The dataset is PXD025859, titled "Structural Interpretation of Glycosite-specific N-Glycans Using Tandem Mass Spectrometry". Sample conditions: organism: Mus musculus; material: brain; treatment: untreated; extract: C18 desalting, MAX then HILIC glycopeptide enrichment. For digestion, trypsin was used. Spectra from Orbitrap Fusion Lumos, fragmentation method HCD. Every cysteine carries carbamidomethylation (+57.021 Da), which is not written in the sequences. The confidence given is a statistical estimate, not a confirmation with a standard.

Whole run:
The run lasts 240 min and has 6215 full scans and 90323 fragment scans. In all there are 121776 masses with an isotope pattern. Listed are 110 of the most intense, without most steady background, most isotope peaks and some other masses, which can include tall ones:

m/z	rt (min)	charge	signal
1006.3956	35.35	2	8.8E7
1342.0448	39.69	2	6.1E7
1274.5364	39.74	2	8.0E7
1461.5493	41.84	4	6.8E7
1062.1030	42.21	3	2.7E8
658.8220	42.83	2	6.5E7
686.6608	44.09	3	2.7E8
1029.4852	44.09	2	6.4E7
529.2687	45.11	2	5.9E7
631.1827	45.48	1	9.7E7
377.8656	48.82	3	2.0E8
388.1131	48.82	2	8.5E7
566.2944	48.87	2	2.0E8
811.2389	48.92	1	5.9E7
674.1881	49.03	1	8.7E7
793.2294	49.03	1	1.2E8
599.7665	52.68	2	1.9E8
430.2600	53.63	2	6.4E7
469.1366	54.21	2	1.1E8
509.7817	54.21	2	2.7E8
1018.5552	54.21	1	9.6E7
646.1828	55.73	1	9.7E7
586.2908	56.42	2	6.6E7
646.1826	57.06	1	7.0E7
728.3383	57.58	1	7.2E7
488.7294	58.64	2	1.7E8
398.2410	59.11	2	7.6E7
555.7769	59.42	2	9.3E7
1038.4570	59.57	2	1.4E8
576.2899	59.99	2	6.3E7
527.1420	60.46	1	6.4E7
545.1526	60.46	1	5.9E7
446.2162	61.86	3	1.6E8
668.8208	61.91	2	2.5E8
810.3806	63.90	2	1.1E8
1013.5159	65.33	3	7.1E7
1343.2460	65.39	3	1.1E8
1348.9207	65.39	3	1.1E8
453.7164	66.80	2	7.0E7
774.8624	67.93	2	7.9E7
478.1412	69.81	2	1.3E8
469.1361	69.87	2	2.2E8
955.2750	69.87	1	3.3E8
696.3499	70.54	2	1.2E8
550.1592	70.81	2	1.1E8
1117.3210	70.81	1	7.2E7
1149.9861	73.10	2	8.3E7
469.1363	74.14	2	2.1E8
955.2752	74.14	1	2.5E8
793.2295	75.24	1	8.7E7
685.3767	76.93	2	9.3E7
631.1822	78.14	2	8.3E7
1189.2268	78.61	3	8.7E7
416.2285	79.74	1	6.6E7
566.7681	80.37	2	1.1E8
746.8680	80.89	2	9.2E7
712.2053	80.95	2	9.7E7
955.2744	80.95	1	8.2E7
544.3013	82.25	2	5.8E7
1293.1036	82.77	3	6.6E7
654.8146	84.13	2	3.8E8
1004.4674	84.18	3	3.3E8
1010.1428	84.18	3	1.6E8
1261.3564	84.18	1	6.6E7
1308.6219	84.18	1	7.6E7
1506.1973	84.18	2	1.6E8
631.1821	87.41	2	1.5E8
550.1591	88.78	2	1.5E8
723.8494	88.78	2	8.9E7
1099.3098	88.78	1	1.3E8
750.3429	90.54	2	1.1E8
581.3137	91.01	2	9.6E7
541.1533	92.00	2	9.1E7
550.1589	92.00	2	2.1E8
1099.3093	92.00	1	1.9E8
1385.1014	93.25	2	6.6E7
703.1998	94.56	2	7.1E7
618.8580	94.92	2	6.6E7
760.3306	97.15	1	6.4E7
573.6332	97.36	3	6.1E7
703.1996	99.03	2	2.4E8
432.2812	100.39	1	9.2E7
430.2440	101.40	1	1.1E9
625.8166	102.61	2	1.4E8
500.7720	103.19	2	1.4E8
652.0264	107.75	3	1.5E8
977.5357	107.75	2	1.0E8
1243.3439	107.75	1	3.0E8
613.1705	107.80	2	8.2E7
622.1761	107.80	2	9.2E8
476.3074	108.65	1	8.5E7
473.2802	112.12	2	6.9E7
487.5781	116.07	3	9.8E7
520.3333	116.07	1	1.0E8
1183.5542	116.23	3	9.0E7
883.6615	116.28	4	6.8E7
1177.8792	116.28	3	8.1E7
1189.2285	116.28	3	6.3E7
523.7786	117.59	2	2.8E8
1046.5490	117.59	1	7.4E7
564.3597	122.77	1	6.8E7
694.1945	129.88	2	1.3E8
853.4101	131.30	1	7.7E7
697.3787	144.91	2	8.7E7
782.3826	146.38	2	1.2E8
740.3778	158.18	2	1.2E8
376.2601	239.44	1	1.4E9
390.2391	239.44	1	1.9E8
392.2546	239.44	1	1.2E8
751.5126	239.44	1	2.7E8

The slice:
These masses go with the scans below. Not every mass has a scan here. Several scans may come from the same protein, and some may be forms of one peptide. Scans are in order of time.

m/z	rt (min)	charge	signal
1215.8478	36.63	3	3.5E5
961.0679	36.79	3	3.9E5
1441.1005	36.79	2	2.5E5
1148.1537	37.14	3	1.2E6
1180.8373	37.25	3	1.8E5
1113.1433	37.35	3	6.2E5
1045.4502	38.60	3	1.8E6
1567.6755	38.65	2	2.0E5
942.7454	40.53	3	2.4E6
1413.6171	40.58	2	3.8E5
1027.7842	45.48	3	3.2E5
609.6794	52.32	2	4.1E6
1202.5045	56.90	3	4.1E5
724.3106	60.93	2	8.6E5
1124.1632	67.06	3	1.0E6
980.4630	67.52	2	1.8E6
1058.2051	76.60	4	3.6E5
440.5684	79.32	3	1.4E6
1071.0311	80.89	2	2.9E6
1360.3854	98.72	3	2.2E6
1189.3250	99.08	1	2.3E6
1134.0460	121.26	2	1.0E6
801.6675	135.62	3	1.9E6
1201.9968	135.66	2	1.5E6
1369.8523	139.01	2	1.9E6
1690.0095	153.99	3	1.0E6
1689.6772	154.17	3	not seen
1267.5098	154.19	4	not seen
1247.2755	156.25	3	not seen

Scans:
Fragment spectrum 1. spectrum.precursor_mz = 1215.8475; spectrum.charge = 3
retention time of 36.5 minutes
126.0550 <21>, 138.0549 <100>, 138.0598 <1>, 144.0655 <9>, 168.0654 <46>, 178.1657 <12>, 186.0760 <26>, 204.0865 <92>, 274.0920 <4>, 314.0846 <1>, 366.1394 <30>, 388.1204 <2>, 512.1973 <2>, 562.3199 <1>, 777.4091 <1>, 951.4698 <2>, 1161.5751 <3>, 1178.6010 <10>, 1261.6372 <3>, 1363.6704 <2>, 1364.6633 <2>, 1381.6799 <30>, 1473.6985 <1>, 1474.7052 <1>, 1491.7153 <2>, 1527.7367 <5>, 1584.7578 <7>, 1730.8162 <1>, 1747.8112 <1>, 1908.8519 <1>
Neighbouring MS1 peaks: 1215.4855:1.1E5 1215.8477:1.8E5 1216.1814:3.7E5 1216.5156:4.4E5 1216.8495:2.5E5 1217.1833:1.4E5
Fragment annotation: 138.0549 ox HexNAc fragment | 144.0655 ox HexNAc fragment | 168.0654 ox HexNAc-2H2O | 186.0760 ox HexNAc-H2O | 204.0865 ox HexNAc | 366.1394 ox HexHexNAc | 512.1973 ox HexHexNAcFuc | 562.3199 y5 | 777.4091 y7 | 951.4698 y9 | 1178.6010 Y0 | 1381.6799 Y1 | 1527.7367 Y1+Fuc | 1584.7578 Y2 | 1730.8162 Y2+Fuc | 1908.8519 Y4
Interpretation: LNSSSQTNSLK plus an N-glycan near 2467 Da; its composition is open - 90%

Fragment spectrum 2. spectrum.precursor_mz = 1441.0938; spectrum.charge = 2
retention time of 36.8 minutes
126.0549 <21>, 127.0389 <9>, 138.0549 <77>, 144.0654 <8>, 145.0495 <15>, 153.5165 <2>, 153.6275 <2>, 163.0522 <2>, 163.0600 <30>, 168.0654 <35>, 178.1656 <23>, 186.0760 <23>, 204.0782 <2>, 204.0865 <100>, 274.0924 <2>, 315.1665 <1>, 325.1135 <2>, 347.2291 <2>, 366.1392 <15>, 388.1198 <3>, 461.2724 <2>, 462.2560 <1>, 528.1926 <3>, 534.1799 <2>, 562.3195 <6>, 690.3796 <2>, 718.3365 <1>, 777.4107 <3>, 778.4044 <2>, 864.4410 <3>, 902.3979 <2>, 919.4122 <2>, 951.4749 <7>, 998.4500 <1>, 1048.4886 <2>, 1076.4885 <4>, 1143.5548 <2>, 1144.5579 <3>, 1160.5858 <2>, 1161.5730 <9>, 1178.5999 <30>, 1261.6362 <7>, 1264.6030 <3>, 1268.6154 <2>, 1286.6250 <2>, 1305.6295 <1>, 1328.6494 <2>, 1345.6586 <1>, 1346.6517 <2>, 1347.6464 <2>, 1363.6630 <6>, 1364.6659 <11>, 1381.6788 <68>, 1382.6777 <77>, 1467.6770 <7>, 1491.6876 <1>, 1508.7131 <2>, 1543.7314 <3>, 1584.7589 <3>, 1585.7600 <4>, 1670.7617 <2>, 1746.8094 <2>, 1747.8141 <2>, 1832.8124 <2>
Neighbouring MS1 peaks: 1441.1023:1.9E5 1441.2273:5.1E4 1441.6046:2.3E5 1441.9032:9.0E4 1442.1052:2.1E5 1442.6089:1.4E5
Fragment annotation: 138.0549 ox HexNAc fragment | 144.0654 ox HexNAc fragment | 168.0654 ox HexNAc-2H2O | 186.0760 ox HexNAc-H2O | 204.0865 ox HexNAc | 315.1665 b3 | 347.2291 y3 | 366.1392 ox HexHexNAc | 461.2724 y4 | 528.1926 ox Hex2HexNAc | 562.3195 y5 | 690.3796 y6 | 718.3365 b7 | 777.4107 y7 | 864.4410 y8 | 919.4122 b9 | 951.4749 y9 | 1048.4886 y10-NH3 | 1178.5999 Y0 | 1381.6788 Y1 | 1382.6777 Y1 isotope | 1584.7589 Y2 | 1585.7600 Y2 isotope | 1746.8094 Y3 | 1747.8141 Y3 isotope
Interpretation: LN(HexNAc2Hex8)SSSQTNSLK - 90%

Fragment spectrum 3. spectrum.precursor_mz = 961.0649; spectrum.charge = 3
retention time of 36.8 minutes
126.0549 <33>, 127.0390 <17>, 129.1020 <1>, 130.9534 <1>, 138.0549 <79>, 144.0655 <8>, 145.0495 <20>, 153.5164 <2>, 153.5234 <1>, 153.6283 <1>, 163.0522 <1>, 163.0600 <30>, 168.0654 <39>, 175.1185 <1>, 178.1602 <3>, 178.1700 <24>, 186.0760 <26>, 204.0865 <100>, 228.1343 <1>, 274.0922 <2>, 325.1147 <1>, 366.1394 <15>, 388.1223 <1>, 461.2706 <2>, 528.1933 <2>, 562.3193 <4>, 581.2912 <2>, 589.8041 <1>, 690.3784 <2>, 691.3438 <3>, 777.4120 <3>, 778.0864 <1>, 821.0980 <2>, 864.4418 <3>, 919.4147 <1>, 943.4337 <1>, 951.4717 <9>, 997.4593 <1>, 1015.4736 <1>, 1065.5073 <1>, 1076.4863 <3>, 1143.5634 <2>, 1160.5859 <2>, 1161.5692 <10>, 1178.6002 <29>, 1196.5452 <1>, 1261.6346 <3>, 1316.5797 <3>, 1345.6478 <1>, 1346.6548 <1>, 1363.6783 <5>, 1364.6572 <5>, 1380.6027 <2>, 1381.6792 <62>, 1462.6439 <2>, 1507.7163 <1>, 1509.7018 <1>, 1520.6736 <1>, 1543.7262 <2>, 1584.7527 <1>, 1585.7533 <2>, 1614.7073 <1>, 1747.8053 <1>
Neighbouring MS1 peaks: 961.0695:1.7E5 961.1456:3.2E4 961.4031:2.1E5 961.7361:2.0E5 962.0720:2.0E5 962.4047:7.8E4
Fragment annotation: 129.1020 y1-H2O | 138.0549 ox HexNAc fragment | 144.0655 ox HexNAc fragment | 168.0654 ox HexNAc-2H2O | 186.0760 ox HexNAc-H2O | 204.0865 ox HexNAc | 228.1343 b2 | 366.1394 ox HexHexNAc | 461.2706 y4 | 528.1933 ox Hex2HexNAc | 562.3193 y5 | 589.8041 Y0++ | 690.3784 y6 | 691.3438 Y1++ | 777.4120 y7 | 864.4418 y8 | 919.4147 b9 | 951.4717 y9 | 1015.4736 b10-NH3 | 1065.5073 y10 | 1178.6002 Y0 | 1381.6792 Y1 | 1584.7527 Y2 | 1585.7533 Y2 isotope
Interpretation: LN(HexNAc2Hex8)SSSQTNSLK - 90%

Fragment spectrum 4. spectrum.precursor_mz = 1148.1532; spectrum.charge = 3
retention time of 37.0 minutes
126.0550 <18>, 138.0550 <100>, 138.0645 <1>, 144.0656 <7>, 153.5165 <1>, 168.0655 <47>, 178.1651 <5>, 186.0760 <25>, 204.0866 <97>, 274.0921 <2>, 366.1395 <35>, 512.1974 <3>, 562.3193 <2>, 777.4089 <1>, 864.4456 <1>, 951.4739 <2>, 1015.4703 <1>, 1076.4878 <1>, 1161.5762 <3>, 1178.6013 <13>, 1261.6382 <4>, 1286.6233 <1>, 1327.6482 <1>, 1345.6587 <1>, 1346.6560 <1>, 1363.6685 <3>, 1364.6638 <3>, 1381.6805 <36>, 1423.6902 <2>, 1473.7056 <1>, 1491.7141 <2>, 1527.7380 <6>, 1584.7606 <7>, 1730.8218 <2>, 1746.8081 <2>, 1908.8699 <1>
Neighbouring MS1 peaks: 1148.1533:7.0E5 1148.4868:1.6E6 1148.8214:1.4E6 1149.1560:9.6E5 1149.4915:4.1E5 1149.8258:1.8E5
Fragment annotation: 138.0550 ox HexNAc fragment | 144.0656 ox HexNAc fragment | 168.0655 ox HexNAc-2H2O | 186.0760 ox HexNAc-H2O | 204.0866 ox HexNAc | 366.1395 ox HexHexNAc | 512.1974 ox HexHexNAcFuc | 562.3193 y5 | 777.4089 y7 | 864.4456 y8 | 951.4739 y9 | 1015.4703 b10-NH3 | 1178.6013 Y0 | 1381.6805 Y1 | 1527.7380 Y1+Fuc | 1584.7606 Y2 | 1730.8218 Y2+Fuc | 1746.8081 Y3 | 1908.8699 Y4
Interpretation: LNSSSQTNSLK carrying about 2264 Da of N-glycan of unsettled composition - 90%

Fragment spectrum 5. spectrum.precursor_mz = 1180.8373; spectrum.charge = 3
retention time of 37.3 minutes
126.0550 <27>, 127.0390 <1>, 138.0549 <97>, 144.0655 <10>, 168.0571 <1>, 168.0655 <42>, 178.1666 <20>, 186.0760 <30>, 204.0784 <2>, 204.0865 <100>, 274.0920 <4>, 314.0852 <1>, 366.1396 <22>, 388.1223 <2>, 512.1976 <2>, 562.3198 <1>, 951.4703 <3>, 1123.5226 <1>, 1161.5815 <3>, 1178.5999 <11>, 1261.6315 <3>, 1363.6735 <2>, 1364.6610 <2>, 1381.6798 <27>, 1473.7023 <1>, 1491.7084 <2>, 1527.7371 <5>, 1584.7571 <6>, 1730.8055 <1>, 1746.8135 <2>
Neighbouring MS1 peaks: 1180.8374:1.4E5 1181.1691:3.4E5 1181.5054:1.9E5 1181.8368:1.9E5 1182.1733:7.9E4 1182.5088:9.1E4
Fragment annotation: 138.0549 ox HexNAc fragment | 144.0655 ox HexNAc fragment | 168.0655 ox HexNAc-2H2O | 186.0760 ox HexNAc-H2O | 204.0865 ox HexNAc | 366.1396 ox HexHexNAc | 512.1976 ox HexHexNAcFuc | 562.3198 y5 | 951.4703 y9 | 1178.5999 Y0 | 1381.6798 Y1 | 1527.7371 Y1+Fuc | 1584.7571 Y2 | 1730.8055 Y2+Fuc | 1746.8135 Y3
Interpretation: LNSSSQTNSLK carrying about 2362 Da of N-glycan of unsettled composition - 90%

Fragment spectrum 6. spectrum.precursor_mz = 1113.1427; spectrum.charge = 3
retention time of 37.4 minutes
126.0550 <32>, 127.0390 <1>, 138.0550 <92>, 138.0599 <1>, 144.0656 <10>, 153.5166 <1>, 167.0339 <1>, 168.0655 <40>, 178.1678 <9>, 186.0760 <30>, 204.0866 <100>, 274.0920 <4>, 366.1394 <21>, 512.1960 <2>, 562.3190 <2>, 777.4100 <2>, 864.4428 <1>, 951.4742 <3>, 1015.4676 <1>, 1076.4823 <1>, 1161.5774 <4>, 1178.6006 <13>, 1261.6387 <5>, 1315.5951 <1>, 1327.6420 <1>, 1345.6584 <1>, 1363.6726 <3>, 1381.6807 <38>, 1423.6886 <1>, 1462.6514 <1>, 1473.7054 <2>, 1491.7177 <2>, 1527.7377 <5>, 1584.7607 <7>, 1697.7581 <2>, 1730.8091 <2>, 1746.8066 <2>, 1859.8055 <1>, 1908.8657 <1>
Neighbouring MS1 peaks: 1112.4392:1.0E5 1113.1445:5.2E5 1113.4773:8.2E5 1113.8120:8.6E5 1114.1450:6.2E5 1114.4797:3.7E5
Fragment annotation: 138.0550 ox HexNAc fragment | 144.0656 ox HexNAc fragment | 168.0655 ox HexNAc-2H2O | 186.0760 ox HexNAc-H2O | 204.0866 ox HexNAc | 366.1394 ox HexHexNAc | 512.1960 ox HexHexNAcFuc | 562.3190 y5 | 777.4100 y7 | 864.4428 y8 | 951.4742 y9 | 1015.4676 b10-NH3 | 1178.6006 Y0 | 1381.6807 Y1 | 1527.7377 Y1+Fuc | 1584.7607 Y2 | 1730.8091 Y2+Fuc | 1746.8066 Y3 | 1908.8657 Y4
Interpretation: LNSSSQTNSLK with an N-glycan of about 2159 Da, composition not settled - 90%

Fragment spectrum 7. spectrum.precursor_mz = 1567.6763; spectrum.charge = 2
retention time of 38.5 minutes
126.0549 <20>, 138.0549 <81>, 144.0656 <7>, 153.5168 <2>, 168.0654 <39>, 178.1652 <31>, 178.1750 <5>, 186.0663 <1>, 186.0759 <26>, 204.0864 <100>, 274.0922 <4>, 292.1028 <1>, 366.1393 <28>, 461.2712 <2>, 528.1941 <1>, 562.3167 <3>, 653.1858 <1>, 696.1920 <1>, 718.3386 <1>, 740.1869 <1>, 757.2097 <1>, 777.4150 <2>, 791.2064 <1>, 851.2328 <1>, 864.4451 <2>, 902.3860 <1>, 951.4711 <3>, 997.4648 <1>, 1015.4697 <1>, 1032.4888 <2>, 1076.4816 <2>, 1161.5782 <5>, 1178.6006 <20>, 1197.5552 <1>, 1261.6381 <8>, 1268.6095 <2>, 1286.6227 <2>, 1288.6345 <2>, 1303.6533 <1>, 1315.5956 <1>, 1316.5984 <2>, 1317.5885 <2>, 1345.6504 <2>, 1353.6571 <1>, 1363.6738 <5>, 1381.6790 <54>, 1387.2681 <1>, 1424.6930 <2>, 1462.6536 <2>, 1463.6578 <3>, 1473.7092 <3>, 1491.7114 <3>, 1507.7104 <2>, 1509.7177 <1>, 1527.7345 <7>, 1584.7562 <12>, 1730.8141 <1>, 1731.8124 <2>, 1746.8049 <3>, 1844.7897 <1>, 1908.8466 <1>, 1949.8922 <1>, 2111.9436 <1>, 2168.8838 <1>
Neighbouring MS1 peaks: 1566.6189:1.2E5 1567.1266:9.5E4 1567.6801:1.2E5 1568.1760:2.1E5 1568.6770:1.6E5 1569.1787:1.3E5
Fragment annotation: 138.0549 ox HexNAc fragment | 144.0656 ox HexNAc fragment | 168.0654 ox HexNAc-2H2O | 186.0759 ox HexNAc-H2O | 204.0864 ox HexNAc | 366.1393 ox HexHexNAc | 461.2712 y4 | 528.1941 ox Hex2HexNAc | 562.3167 y5 | 718.3386 b7 | 777.4150 y7 | 864.4451 y8 | 902.3860 b9-NH3 | 951.4711 y9 | 1015.4697 b10-NH3 | 1032.4888 b10 | 1178.6006 Y0 | 1381.6790 Y1 | 1527.7345 Y1+Fuc | 1584.7562 Y2 | 1730.8141 Y2+Fuc | 1731.8124 Y2+Fuc isotope | 1746.8049 Y3 | 1908.8466 Y4
Interpretation: LNSSSQTNSLK with an N-glycan of about 1956 Da, composition not settled - 90%

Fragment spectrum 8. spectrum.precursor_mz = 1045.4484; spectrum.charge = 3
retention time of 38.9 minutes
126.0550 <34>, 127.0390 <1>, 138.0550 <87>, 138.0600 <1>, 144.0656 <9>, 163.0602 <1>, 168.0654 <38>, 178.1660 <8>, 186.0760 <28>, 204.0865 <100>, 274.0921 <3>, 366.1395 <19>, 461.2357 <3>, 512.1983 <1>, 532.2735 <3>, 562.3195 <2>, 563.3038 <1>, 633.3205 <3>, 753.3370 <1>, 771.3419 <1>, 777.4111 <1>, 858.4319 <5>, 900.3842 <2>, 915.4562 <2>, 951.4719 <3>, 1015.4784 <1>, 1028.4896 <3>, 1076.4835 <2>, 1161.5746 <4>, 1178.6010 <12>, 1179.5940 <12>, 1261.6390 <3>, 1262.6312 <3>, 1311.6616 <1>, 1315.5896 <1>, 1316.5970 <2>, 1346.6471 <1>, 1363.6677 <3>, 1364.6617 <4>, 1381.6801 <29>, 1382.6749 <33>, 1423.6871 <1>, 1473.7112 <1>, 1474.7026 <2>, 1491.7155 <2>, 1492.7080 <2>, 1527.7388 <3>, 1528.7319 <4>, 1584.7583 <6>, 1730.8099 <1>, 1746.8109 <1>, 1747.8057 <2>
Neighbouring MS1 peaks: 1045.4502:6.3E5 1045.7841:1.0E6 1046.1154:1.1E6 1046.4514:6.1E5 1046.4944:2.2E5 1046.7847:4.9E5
Fragment annotation: 138.0550 ox HexNAc fragment | 144.0656 ox HexNAc fragment | 168.0654 ox HexNAc-2H2O | 186.0760 ox HexNAc-H2O | 204.0865 ox HexNAc | 366.1395 ox HexHexNAc | 461.2357 Y1+++ | 512.1983 ox HexHexNAcFuc | 562.3195 y5 | 777.4111 y7 | 951.4719 y9 | 1015.4784 b10-NH3 | 1178.6010 Y0 | 1179.5940 Y0 isotope | 1381.6801 Y1 | 1382.6749 Y1 isotope | 1527.7388 Y1+Fuc | 1528.7319 Y1+Fuc isotope | 1584.7583 Y2 | 1730.8099 Y2+Fuc | 1746.8109 Y3 | 1747.8057 Y3 isotope
Interpretation: LNSSSQTNSLK, glycosylated (about 1956 Da of glycan, composition uncertain) - 90%

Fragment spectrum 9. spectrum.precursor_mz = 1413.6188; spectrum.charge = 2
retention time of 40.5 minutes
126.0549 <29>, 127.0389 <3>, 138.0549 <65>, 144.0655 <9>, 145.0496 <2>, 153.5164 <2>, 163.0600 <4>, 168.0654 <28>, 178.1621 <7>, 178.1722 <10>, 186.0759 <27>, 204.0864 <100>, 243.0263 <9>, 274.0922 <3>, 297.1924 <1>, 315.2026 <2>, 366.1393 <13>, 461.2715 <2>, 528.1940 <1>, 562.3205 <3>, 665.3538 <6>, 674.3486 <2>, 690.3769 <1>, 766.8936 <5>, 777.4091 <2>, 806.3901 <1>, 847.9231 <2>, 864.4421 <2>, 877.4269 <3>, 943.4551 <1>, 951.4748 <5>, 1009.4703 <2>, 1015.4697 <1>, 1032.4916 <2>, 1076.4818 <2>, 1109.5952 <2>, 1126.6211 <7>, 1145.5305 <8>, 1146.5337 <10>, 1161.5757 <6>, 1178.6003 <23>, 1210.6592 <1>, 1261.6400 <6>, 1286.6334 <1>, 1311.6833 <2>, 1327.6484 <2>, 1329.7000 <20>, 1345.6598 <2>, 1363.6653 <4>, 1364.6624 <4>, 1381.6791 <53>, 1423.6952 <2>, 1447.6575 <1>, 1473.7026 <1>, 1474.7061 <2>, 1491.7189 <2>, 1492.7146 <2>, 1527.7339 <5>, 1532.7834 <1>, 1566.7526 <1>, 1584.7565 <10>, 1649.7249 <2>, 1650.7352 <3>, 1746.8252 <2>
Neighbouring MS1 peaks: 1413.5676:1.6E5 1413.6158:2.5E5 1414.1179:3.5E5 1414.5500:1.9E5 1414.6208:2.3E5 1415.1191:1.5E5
Fragment annotation: 138.0549 ox HexNAc fragment | 144.0655 ox HexNAc fragment | 168.0654 ox HexNAc-2H2O | 186.0759 ox HexNAc-H2O | 204.0864 ox HexNAc | 366.1393 ox HexHexNAc | 461.2715 y4 | 528.1940 ox Hex2HexNAc | 562.3205 y5 | 690.3769 y6 | 777.4091 y7 | 864.4421 y8 | 951.4748 y9 | 1015.4697 b10-NH3 | 1032.4916 b10 | 1178.6003 Y0 | 1381.6791 Y1 | 1527.7339 Y1+Fuc | 1584.7565 Y2 | 1746.8252 Y3
Interpretation: LN(HexNAc5Hex3Fuc1)SSSQTNSLK - 90%

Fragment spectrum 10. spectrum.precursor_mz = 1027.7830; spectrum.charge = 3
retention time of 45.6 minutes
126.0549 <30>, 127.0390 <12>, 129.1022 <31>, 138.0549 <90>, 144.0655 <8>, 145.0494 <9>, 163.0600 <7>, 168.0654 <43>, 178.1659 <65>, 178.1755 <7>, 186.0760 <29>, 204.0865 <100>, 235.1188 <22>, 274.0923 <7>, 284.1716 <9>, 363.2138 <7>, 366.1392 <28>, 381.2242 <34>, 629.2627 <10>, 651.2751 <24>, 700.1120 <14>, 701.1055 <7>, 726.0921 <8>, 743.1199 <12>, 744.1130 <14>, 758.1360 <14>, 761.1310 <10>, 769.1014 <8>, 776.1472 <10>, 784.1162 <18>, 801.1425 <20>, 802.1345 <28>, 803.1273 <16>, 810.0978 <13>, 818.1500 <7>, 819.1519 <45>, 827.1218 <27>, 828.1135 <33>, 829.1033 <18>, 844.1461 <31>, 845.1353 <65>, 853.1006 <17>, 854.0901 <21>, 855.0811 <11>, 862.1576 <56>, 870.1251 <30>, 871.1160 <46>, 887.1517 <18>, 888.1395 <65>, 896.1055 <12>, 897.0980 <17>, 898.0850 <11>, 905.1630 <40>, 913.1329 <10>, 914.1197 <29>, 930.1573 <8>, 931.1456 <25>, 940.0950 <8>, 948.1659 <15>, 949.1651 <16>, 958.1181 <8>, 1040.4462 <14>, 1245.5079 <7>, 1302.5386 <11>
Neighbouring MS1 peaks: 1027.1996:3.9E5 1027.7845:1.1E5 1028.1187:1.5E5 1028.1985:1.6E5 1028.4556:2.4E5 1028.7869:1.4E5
Fragment annotation: 129.1022 y1-H2O | 284.1716 y2 | 363.2138 y3-H2O | 381.2242 y3 | 1245.5079 y12 | 1302.5386 y13
Interpretation: LKTENAGDQHGGGGGGGSGAAGGGGGENYDDPHK - 60%

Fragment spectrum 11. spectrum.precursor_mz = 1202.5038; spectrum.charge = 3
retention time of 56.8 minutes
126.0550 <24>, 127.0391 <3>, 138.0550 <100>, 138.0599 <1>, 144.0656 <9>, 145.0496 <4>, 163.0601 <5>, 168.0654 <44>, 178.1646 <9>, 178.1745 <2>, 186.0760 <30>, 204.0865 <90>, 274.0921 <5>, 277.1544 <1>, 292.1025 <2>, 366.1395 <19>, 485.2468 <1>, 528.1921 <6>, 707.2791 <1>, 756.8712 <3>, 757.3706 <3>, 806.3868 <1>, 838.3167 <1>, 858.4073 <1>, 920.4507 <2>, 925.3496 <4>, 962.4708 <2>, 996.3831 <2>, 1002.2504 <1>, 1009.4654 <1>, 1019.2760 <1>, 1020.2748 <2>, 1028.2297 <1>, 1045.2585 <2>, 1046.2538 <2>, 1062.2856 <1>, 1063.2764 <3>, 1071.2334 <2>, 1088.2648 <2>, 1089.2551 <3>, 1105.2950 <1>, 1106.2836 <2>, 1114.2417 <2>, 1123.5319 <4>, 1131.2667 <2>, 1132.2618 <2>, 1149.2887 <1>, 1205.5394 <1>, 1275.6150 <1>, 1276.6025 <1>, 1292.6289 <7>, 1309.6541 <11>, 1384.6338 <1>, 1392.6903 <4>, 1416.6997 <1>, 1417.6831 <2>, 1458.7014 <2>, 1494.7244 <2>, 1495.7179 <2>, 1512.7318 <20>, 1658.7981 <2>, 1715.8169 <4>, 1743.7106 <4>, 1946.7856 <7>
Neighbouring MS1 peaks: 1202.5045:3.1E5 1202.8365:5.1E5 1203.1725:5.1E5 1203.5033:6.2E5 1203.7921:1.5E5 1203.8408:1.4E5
Fragment annotation: 138.0550 ox HexNAc fragment | 144.0656 ox HexNAc fragment | 168.0654 ox HexNAc-2H2O | 186.0760 ox HexNAc-H2O | 204.0865 ox HexNAc | 277.1544 b2 | 366.1395 ox HexHexNAc | 485.2468 y4 | 528.1921 ox Hex2HexNAc | 756.8712 Y1++ | 757.3706 y7 | 858.4073 Y2++ | 962.4708 b8 | 1309.6541 Y0 | 1512.7318 Y1 | 1658.7981 Y1+Fuc | 1715.8169 Y2
Interpretation: YLYLASNHSNK carrying about 2296 Da of N-glycan of unsettled composition - 90%

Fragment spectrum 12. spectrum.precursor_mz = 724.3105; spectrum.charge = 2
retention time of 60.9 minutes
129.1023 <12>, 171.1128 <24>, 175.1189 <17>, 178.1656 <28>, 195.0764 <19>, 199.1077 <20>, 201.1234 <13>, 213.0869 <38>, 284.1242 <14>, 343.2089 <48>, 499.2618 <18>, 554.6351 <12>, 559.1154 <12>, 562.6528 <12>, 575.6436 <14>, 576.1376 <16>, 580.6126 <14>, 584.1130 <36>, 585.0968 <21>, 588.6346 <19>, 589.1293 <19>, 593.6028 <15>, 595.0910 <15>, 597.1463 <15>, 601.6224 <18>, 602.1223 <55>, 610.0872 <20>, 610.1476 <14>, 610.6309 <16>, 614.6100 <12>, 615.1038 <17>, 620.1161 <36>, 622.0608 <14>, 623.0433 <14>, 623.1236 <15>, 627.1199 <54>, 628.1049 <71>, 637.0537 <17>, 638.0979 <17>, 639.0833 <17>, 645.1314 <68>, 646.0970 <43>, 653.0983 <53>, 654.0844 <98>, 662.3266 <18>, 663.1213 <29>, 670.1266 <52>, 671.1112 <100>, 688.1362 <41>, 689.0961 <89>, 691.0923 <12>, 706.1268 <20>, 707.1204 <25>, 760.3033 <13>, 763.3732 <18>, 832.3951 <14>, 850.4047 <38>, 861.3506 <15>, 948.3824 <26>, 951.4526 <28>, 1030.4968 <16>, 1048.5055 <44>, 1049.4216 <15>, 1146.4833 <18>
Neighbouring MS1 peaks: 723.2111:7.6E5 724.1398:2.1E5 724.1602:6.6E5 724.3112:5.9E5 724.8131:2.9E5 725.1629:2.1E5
Fragment annotation: 175.1189 y1 | 213.0869 b2-H2O | 284.1242 b3-H2O | 343.2089 y3 | 499.2618 y5-H3PO4 | 662.3266 y6-H3PO4 | 760.3033 y6 | 763.3732 y7-H3PO4 | 850.4047 y8-H3PO4 | 861.3506 y7 | 948.3824 y8 | 951.4526 y9-H3PO4 | 1048.5055 y10-H3PO4 | 1049.4216 y9 | 1146.4833 y10
Interpretation: ETAPTSTYSS(ph)PAR - 80%; alternatively ETAPTSTYS(ph)SPAR - 15%
Positional isomers that this scan does not fully resolve.

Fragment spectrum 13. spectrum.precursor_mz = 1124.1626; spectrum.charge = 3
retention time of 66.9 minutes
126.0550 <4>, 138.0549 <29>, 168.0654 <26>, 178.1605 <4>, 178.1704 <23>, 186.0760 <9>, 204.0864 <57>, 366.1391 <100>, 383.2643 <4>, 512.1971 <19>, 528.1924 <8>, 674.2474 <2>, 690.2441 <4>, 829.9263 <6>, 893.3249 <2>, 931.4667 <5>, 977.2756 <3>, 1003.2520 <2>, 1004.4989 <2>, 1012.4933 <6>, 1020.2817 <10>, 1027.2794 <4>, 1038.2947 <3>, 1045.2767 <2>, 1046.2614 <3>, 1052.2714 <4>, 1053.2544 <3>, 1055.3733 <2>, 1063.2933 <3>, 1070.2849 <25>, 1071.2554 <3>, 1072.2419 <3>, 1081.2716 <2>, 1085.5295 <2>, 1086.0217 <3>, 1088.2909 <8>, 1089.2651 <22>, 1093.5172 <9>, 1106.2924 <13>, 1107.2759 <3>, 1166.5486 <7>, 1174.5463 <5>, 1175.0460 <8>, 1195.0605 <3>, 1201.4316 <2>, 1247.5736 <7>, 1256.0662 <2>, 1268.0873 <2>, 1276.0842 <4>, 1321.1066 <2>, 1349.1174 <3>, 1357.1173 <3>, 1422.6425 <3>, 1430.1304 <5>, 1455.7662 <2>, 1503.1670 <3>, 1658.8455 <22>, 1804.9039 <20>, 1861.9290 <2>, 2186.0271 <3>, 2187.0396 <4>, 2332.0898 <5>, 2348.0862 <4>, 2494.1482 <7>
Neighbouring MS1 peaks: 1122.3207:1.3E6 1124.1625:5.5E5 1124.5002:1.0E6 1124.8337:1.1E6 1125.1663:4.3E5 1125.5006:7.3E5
Fragment annotation: no assignments
Interpretation: unassigned

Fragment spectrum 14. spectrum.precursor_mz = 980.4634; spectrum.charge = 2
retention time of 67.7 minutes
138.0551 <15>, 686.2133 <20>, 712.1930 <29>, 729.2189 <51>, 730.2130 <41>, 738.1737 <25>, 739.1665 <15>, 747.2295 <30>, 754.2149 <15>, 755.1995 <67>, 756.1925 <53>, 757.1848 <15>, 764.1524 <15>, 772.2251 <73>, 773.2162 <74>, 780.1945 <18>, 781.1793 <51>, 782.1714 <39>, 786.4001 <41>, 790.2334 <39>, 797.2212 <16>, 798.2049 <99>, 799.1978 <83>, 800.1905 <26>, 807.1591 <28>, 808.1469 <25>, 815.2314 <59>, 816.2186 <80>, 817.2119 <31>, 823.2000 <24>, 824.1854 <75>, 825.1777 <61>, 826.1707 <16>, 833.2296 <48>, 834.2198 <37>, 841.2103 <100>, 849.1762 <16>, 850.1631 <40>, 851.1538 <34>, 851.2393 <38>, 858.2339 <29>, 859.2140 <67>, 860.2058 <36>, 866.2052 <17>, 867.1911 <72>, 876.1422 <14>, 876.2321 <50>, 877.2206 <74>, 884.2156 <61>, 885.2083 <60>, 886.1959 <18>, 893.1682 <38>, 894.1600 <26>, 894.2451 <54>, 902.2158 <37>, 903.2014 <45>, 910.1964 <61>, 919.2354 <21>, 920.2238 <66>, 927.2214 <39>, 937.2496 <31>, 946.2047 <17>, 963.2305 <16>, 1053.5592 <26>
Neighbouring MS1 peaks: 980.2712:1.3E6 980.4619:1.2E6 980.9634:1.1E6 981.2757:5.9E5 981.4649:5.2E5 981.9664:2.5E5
Fragment annotation: 786.4001 y8 | 1053.5592 y11
Interpretation: AETSESSGSAPAVPEASASPK - 60%

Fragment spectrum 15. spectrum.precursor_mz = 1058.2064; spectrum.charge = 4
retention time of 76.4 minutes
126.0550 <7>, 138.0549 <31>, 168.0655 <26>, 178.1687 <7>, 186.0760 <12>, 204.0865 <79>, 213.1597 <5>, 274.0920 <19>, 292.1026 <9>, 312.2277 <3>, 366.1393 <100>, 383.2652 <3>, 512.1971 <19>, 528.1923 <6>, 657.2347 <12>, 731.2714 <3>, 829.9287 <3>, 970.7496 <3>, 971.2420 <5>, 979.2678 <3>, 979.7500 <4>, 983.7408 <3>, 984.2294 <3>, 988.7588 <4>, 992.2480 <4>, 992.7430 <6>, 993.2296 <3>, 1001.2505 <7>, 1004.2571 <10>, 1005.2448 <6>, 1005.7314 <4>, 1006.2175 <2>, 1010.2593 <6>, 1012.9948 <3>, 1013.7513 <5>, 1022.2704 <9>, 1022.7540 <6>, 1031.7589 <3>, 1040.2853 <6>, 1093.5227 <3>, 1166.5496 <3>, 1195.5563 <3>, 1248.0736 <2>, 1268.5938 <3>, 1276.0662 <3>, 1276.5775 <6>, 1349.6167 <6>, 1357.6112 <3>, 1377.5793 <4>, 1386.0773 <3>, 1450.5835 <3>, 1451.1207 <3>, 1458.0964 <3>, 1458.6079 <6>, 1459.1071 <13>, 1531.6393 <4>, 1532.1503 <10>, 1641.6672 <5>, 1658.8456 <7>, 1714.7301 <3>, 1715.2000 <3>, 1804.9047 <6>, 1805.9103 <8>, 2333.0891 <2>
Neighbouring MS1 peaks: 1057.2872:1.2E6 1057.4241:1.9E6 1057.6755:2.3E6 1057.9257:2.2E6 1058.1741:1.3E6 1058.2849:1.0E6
Fragment annotation: no assignments
Interpretation: no peptide assigned

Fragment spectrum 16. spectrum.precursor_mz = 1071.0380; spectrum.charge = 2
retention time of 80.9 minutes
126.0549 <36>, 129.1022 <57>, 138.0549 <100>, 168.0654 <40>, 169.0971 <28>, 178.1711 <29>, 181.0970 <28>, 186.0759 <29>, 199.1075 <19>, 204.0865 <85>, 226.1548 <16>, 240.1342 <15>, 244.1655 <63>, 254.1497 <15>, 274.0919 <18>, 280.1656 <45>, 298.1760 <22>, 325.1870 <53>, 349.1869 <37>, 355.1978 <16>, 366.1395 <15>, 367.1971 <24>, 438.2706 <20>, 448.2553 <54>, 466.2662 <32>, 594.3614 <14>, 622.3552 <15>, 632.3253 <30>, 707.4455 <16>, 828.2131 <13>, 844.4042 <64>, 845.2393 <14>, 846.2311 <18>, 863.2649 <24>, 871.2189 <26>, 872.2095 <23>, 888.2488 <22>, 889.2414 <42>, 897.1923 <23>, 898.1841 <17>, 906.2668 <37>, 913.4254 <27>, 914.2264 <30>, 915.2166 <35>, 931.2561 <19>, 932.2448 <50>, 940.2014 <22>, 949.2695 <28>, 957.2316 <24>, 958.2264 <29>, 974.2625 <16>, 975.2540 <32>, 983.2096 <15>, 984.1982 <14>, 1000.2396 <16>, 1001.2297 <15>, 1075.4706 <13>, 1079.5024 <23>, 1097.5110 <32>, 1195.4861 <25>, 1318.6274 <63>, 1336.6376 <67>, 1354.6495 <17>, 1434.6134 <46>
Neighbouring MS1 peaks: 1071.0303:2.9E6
Fragment annotation: 129.1022 y1-H2O | 226.1548 y2-H2O | 244.1655 y2 | 355.1978 y3-H2O | 632.3253 y6 | 707.4455 b7 | 844.4042 y8 | 913.4254 y9-H3PO4 | 1097.5110 y11-H3PO4 | 1195.4861 y11 | 1336.6376 y14-H3PO4 | 1434.6134 y14
Interpretation: LKPAPTVPAAPSS(ph)PDATSEPK - 80%; alternatively LKPAPTVPAAPS(ph)SPDATSEPK - 5%
Positional isomers that this scan does not fully resolve.

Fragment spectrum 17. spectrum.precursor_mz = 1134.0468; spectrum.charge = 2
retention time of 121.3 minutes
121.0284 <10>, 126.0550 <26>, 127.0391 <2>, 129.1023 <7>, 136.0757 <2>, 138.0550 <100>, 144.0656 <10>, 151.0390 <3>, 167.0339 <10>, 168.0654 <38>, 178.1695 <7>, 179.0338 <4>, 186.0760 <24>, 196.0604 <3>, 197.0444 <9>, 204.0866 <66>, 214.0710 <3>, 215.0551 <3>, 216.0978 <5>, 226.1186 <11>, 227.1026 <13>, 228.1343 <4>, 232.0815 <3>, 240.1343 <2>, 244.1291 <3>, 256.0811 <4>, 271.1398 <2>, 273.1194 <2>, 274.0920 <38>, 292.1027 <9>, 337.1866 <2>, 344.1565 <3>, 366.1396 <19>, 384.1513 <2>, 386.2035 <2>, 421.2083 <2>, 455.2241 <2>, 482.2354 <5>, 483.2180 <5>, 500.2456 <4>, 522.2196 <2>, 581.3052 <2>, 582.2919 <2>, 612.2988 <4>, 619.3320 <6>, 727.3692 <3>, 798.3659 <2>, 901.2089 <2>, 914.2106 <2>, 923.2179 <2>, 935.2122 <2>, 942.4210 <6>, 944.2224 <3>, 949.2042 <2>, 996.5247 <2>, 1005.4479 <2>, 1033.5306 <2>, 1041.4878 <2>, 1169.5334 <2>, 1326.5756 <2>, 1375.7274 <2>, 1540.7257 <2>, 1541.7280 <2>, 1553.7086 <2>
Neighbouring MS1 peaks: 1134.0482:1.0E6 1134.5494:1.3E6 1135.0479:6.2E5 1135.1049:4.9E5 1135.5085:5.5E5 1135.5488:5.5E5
Fragment annotation: 129.1023 a2 | 136.0757 imm. Y | 226.1186 y2-H2O | 227.1026 y2-NH3 | 244.1291 y2 | 271.1398 b3 | 482.2354 b6-H2O | 483.2180 b6-NH3 | 500.2456 b6 | 581.3052 b7-H2O | 582.2919 b7-NH3 | 612.2988 y6-H2O | 1540.7257 b15 | 1541.7280 b15 isotope
Interpretation: GVNTGAVGSYIYDKDPEGTVQP - 60%

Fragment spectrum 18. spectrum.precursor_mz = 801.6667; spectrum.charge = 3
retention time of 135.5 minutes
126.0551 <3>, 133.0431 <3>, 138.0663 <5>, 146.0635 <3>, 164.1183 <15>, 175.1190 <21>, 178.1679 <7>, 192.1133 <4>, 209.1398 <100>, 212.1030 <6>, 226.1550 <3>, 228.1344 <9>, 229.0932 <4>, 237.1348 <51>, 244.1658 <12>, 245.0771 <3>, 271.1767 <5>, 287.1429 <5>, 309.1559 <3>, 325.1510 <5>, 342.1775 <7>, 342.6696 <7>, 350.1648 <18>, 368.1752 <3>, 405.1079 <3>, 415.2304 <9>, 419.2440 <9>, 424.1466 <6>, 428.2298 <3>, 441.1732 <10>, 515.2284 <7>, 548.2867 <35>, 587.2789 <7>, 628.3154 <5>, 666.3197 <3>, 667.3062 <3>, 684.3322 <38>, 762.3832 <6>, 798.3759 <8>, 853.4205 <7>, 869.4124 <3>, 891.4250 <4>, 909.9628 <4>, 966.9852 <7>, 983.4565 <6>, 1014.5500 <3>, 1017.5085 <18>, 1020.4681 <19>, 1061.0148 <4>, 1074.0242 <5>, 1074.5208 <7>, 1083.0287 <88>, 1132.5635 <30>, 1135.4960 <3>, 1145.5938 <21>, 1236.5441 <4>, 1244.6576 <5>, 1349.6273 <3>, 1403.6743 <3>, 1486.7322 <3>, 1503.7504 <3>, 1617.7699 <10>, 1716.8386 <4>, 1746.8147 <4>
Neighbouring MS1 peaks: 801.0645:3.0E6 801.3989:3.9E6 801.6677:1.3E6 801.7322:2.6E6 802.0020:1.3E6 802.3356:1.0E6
Fragment annotation: 133.0431 imm. C(cam) | 146.0635 a1 | 226.1550 y2-H2O | 244.1658 y2 | 287.1429 b2 | 342.6696 y7++ | 415.2304 y4 | 515.2284 b4 | 587.2789 y6 | 628.3154 b5 | 666.3197 y7-H2O | 667.3062 y7-NH3 | 684.3322 y7 | 798.3759 y8 | 869.4124 y9 | 983.4565 y11
Interpretation: (ac)-MLNNLTDCEDGDGGANPGDGNPK - 90%

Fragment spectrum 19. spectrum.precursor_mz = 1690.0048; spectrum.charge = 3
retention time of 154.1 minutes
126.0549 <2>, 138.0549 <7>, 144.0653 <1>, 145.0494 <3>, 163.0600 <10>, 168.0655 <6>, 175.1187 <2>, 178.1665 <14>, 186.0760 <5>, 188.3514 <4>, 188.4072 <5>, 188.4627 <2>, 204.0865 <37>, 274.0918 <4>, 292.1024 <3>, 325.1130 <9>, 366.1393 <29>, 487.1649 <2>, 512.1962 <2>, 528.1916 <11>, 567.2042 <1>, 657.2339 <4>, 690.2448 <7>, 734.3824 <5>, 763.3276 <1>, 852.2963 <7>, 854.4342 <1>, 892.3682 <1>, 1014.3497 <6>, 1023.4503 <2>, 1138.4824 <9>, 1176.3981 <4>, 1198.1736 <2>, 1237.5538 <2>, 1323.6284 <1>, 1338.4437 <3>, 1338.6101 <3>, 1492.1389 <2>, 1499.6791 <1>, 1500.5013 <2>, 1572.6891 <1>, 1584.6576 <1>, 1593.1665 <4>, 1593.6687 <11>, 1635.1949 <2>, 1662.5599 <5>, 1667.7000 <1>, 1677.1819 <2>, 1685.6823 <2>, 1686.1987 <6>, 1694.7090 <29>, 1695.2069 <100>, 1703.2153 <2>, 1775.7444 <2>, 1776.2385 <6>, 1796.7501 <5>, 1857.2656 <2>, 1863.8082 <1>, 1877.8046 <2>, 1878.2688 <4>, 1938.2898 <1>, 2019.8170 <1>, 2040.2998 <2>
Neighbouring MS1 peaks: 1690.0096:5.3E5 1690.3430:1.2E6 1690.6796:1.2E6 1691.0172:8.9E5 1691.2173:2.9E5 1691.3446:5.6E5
Fragment annotation: 138.0549 ox HexNAc fragment | 144.0653 ox HexNAc fragment | 168.0655 ox HexNAc-2H2O | 175.1187 y1 | 186.0760 ox HexNAc-H2O | 204.0865 ox HexNAc | 274.0918 ox NeuAc-H2O | 292.1024 ox NeuAc | 366.1393 ox HexHexNAc | 512.1962 ox HexHexNAcFuc | 528.1916 ox Hex2HexNAc | 567.2042 b4 | 657.2339 ox HexHexNAcNeuAc | 734.3824 y6 | 763.3276 b6 | 892.3682 b7 | 1023.4503 y8 | 1138.4824 y9 | 1237.5538 y10 | 1338.6101 y11 | 1572.6891 y13 | 1593.1665 Y0++ | 1593.6687 Y0++ isotope | 1694.7090 Y1++ | 1695.2069 Y1++ isotope
Interpretation: CFVCPVEYNNDTNSFTVDCEPSDLFR, glycosylated (about 1882 Da of glycan, composition uncertain), taking the precursor as the M+1 isotope peak - 90%

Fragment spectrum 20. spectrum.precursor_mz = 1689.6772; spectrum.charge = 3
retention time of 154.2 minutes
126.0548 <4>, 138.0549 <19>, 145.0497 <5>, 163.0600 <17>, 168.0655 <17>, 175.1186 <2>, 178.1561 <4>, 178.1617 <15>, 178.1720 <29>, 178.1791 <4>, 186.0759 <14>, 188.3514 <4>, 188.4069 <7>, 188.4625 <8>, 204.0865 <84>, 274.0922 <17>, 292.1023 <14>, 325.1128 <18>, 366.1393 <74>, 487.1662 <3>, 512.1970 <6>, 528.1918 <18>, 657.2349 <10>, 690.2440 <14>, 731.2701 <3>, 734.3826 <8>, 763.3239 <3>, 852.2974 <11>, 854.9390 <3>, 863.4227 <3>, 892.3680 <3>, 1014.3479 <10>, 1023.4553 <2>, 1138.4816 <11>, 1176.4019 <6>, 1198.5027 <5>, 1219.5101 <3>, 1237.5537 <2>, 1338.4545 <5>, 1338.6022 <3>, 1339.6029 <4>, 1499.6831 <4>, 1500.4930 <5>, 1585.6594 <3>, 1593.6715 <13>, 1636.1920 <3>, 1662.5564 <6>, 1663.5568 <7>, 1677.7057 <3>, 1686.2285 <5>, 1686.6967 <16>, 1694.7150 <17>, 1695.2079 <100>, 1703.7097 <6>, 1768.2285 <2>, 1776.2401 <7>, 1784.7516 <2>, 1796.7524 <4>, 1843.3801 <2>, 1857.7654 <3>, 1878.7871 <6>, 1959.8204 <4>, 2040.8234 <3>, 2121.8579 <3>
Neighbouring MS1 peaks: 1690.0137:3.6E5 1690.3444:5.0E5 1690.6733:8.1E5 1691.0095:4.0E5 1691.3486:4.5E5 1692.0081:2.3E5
Fragment annotation: no assignments
Interpretation: no confident match

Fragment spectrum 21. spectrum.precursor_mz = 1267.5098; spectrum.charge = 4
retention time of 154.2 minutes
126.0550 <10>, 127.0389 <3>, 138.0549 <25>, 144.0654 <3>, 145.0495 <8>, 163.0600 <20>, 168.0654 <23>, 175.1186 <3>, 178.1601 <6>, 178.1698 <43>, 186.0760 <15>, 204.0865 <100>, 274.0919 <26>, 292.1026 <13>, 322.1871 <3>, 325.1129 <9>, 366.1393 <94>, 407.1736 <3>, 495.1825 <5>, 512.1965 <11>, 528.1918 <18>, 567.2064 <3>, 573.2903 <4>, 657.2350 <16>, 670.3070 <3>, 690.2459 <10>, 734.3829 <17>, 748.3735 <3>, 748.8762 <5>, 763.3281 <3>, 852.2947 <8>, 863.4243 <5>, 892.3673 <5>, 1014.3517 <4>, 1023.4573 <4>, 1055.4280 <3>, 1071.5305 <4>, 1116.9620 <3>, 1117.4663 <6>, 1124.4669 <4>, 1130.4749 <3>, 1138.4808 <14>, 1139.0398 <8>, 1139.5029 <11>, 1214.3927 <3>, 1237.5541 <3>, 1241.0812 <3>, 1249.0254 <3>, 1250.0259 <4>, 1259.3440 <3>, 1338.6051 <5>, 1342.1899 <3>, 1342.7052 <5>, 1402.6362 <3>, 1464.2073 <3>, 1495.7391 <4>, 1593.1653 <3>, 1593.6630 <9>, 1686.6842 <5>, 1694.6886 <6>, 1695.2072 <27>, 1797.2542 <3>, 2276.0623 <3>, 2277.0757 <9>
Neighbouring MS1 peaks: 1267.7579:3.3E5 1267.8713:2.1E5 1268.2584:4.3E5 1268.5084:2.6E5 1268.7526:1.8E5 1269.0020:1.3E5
Fragment annotation: 138.0549 ox HexNAc fragment | 144.0654 ox HexNAc fragment | 168.0654 ox HexNAc-2H2O | 175.1186 y1 | 186.0760 ox HexNAc-H2O | 204.0865 ox HexNAc | 274.0919 ox NeuAc-H2O | 292.1026 ox NeuAc | 322.1871 y2 | 366.1393 ox HexHexNAc | 407.1736 b3 | 512.1965 ox HexHexNAcFuc | 528.1918 ox Hex2HexNAc | 567.2064 b4 | 657.2350 ox HexHexNAcNeuAc | 734.3829 y6 | 763.3281 b6 | 863.4243 y7 | 892.3673 b7 | 1023.4573 y8 | 1055.4280 b8 | 1138.4808 y9 | 1237.5541 y10 | 1338.6051 y11 | 1593.1653 Y0++ | 1593.6630 Y0++ isotope | 1694.6886 Y1++
Interpretation: CFVCPVEYNNDTNSFTVDCEPSDLFR plus an N-glycan near 1882 Da; its composition is open - 90%

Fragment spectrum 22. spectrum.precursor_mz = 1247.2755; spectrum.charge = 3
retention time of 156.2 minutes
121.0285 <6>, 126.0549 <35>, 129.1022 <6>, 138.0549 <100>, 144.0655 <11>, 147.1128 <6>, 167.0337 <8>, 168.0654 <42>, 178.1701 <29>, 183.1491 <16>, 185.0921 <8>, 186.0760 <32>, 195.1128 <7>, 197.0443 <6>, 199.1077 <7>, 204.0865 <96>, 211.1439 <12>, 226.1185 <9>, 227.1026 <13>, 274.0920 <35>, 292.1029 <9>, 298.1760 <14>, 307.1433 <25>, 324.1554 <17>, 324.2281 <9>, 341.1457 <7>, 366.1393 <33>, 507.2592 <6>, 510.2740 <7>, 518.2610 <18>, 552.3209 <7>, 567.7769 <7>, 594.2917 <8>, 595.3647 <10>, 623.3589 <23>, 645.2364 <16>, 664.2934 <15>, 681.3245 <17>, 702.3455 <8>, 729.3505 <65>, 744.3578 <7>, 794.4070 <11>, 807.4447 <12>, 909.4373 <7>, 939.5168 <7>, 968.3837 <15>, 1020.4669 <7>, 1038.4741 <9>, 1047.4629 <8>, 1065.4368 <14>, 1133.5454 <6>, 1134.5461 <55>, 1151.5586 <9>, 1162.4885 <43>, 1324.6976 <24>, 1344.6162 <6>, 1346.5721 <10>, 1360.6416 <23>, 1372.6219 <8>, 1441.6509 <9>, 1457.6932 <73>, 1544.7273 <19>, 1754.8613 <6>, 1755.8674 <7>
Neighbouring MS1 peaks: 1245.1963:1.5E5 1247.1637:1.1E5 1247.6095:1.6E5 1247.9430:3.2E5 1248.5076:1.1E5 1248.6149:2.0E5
Fragment annotation: 129.1022 y1-H2O | 147.1128 y1 | 298.1760 internal LPS | 307.1433 y2 | 324.1554 internal PPE | 324.2281 internal PLL | 341.1457 internal PQD | 507.2592 y4 | 510.2740 b5 | 518.2610 internal PPPPE | 552.3209 internal PMPLL | 567.7769 y10++ | 594.2917 y5 | 595.3647 a6 | 623.3589 b6 | 664.2934 y6-NH3 | 681.3245 y6 | 729.3505 y13++ | 794.4070 y7 | 807.4447 b8 | 909.4373 y8 | 1020.4669 y9-NH3 | 1134.5461 y10 | 1324.6976 b13 | 1360.6416 y12 | 1457.6932 y13 | 1544.7273 y14 | 1754.8613 y16 | 1755.8674 y16 isotope
Interpretation: APMPLLPSPPPPEP(ox)ESSEDPISPPEPQDLSSSICK isolated at M+1 - 70%; alternatively APMPLLPSPPPPEPESSEDP(ox)ISPPEPQDLSSSICK isolated at M+1 - 10%
Positional isomers that this scan does not fully resolve.

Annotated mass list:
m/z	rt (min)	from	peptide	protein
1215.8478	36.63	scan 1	LNSSSQTNSLK carrying about 2467 Da of N-glycan of unsettled composition	Nptx1
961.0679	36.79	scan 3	LN(HexNAc2Hex8)SSSQTNSLK	Nptx1
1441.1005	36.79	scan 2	LN(HexNAc2Hex8)SSSQTNSLK	Nptx1
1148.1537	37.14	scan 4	LNSSSQTNSLK plus an N-glycan near 2264 Da; its composition is open	Nptx1
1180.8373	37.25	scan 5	LNSSSQTNSLK plus an N-glycan near 2362 Da; its composition is open	Nptx1
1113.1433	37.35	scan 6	LNSSSQTNSLK with an N-glycan of about 2159 Da, composition not settled	Nptx1
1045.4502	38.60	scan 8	LNSSSQTNSLK, glycosylated (about 1956 Da of glycan, composition uncertain)	Nptx1
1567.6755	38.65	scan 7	LNSSSQTNSLK plus an N-glycan near 1956 Da; its composition is open	Nptx1
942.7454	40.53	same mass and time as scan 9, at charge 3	LN(HexNAc5Hex3Fuc1)SSSQTNSLK	Nptx1
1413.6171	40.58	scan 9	LN(HexNAc5Hex3Fuc1)SSSQTNSLK	Nptx1
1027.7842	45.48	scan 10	LKTENAGDQHGGGGGGGSGAAGGGGGENYDDPHK (uncertain)	Hnrnpl, if the peptide is right
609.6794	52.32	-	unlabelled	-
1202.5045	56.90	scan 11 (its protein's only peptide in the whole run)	YLYLASNHSNK with an N-glycan of about 2296 Da, composition not settled	Aoc3 (rests on one peptide)
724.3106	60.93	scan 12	ETAPTSTYSS(ph)PAR (site uncertain)	Hspa12a
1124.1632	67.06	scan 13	unlabelled	-
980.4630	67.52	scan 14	AETSESSGSAPAVPEASASPK (uncertain)	Mecp2 (or a close relative), if the peptide is right
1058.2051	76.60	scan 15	unlabelled	-
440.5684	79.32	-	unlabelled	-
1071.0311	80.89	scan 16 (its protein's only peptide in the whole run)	LKPAPTVPAAPSS(ph)PDATSEPK (site uncertain)	Cend1 (rests on one peptide)
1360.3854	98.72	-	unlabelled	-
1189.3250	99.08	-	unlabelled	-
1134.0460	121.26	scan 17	GVNTGAVGSYIYDKDPEGTVQP (uncertain)	Crip2, if the peptide is right
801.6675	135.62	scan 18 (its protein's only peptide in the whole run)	(ac)-MLNNLTDCEDGDGGANPGDGNPK	Slc12a5 (or a close relative) (rests on one peptide)
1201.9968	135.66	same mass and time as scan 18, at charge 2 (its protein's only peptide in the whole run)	(ac)-MLNNLTDCEDGDGGANPGDGNPK	Slc12a5 (or a close relative) (rests on one peptide)
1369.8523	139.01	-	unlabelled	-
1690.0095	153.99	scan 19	CFVCPVEYNNDTNSFTVDCEPSDLFR with an N-glycan of about 1882 Da, composition not settled, taking the precursor as the M+1 isotope peak	Cds2
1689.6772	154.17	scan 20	unlabelled	-
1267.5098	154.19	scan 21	CFVCPVEYNNDTNSFTVDCEPSDLFR with an N-glycan of about 1882 Da, composition not settled	Cds2
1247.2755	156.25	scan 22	APMPLLPSPPPPEP(ox)ESSEDPISPPEPQDLSSSICK isolated at M+1 (uncertain)	Mecp2 (or a close relative), if the peptide is right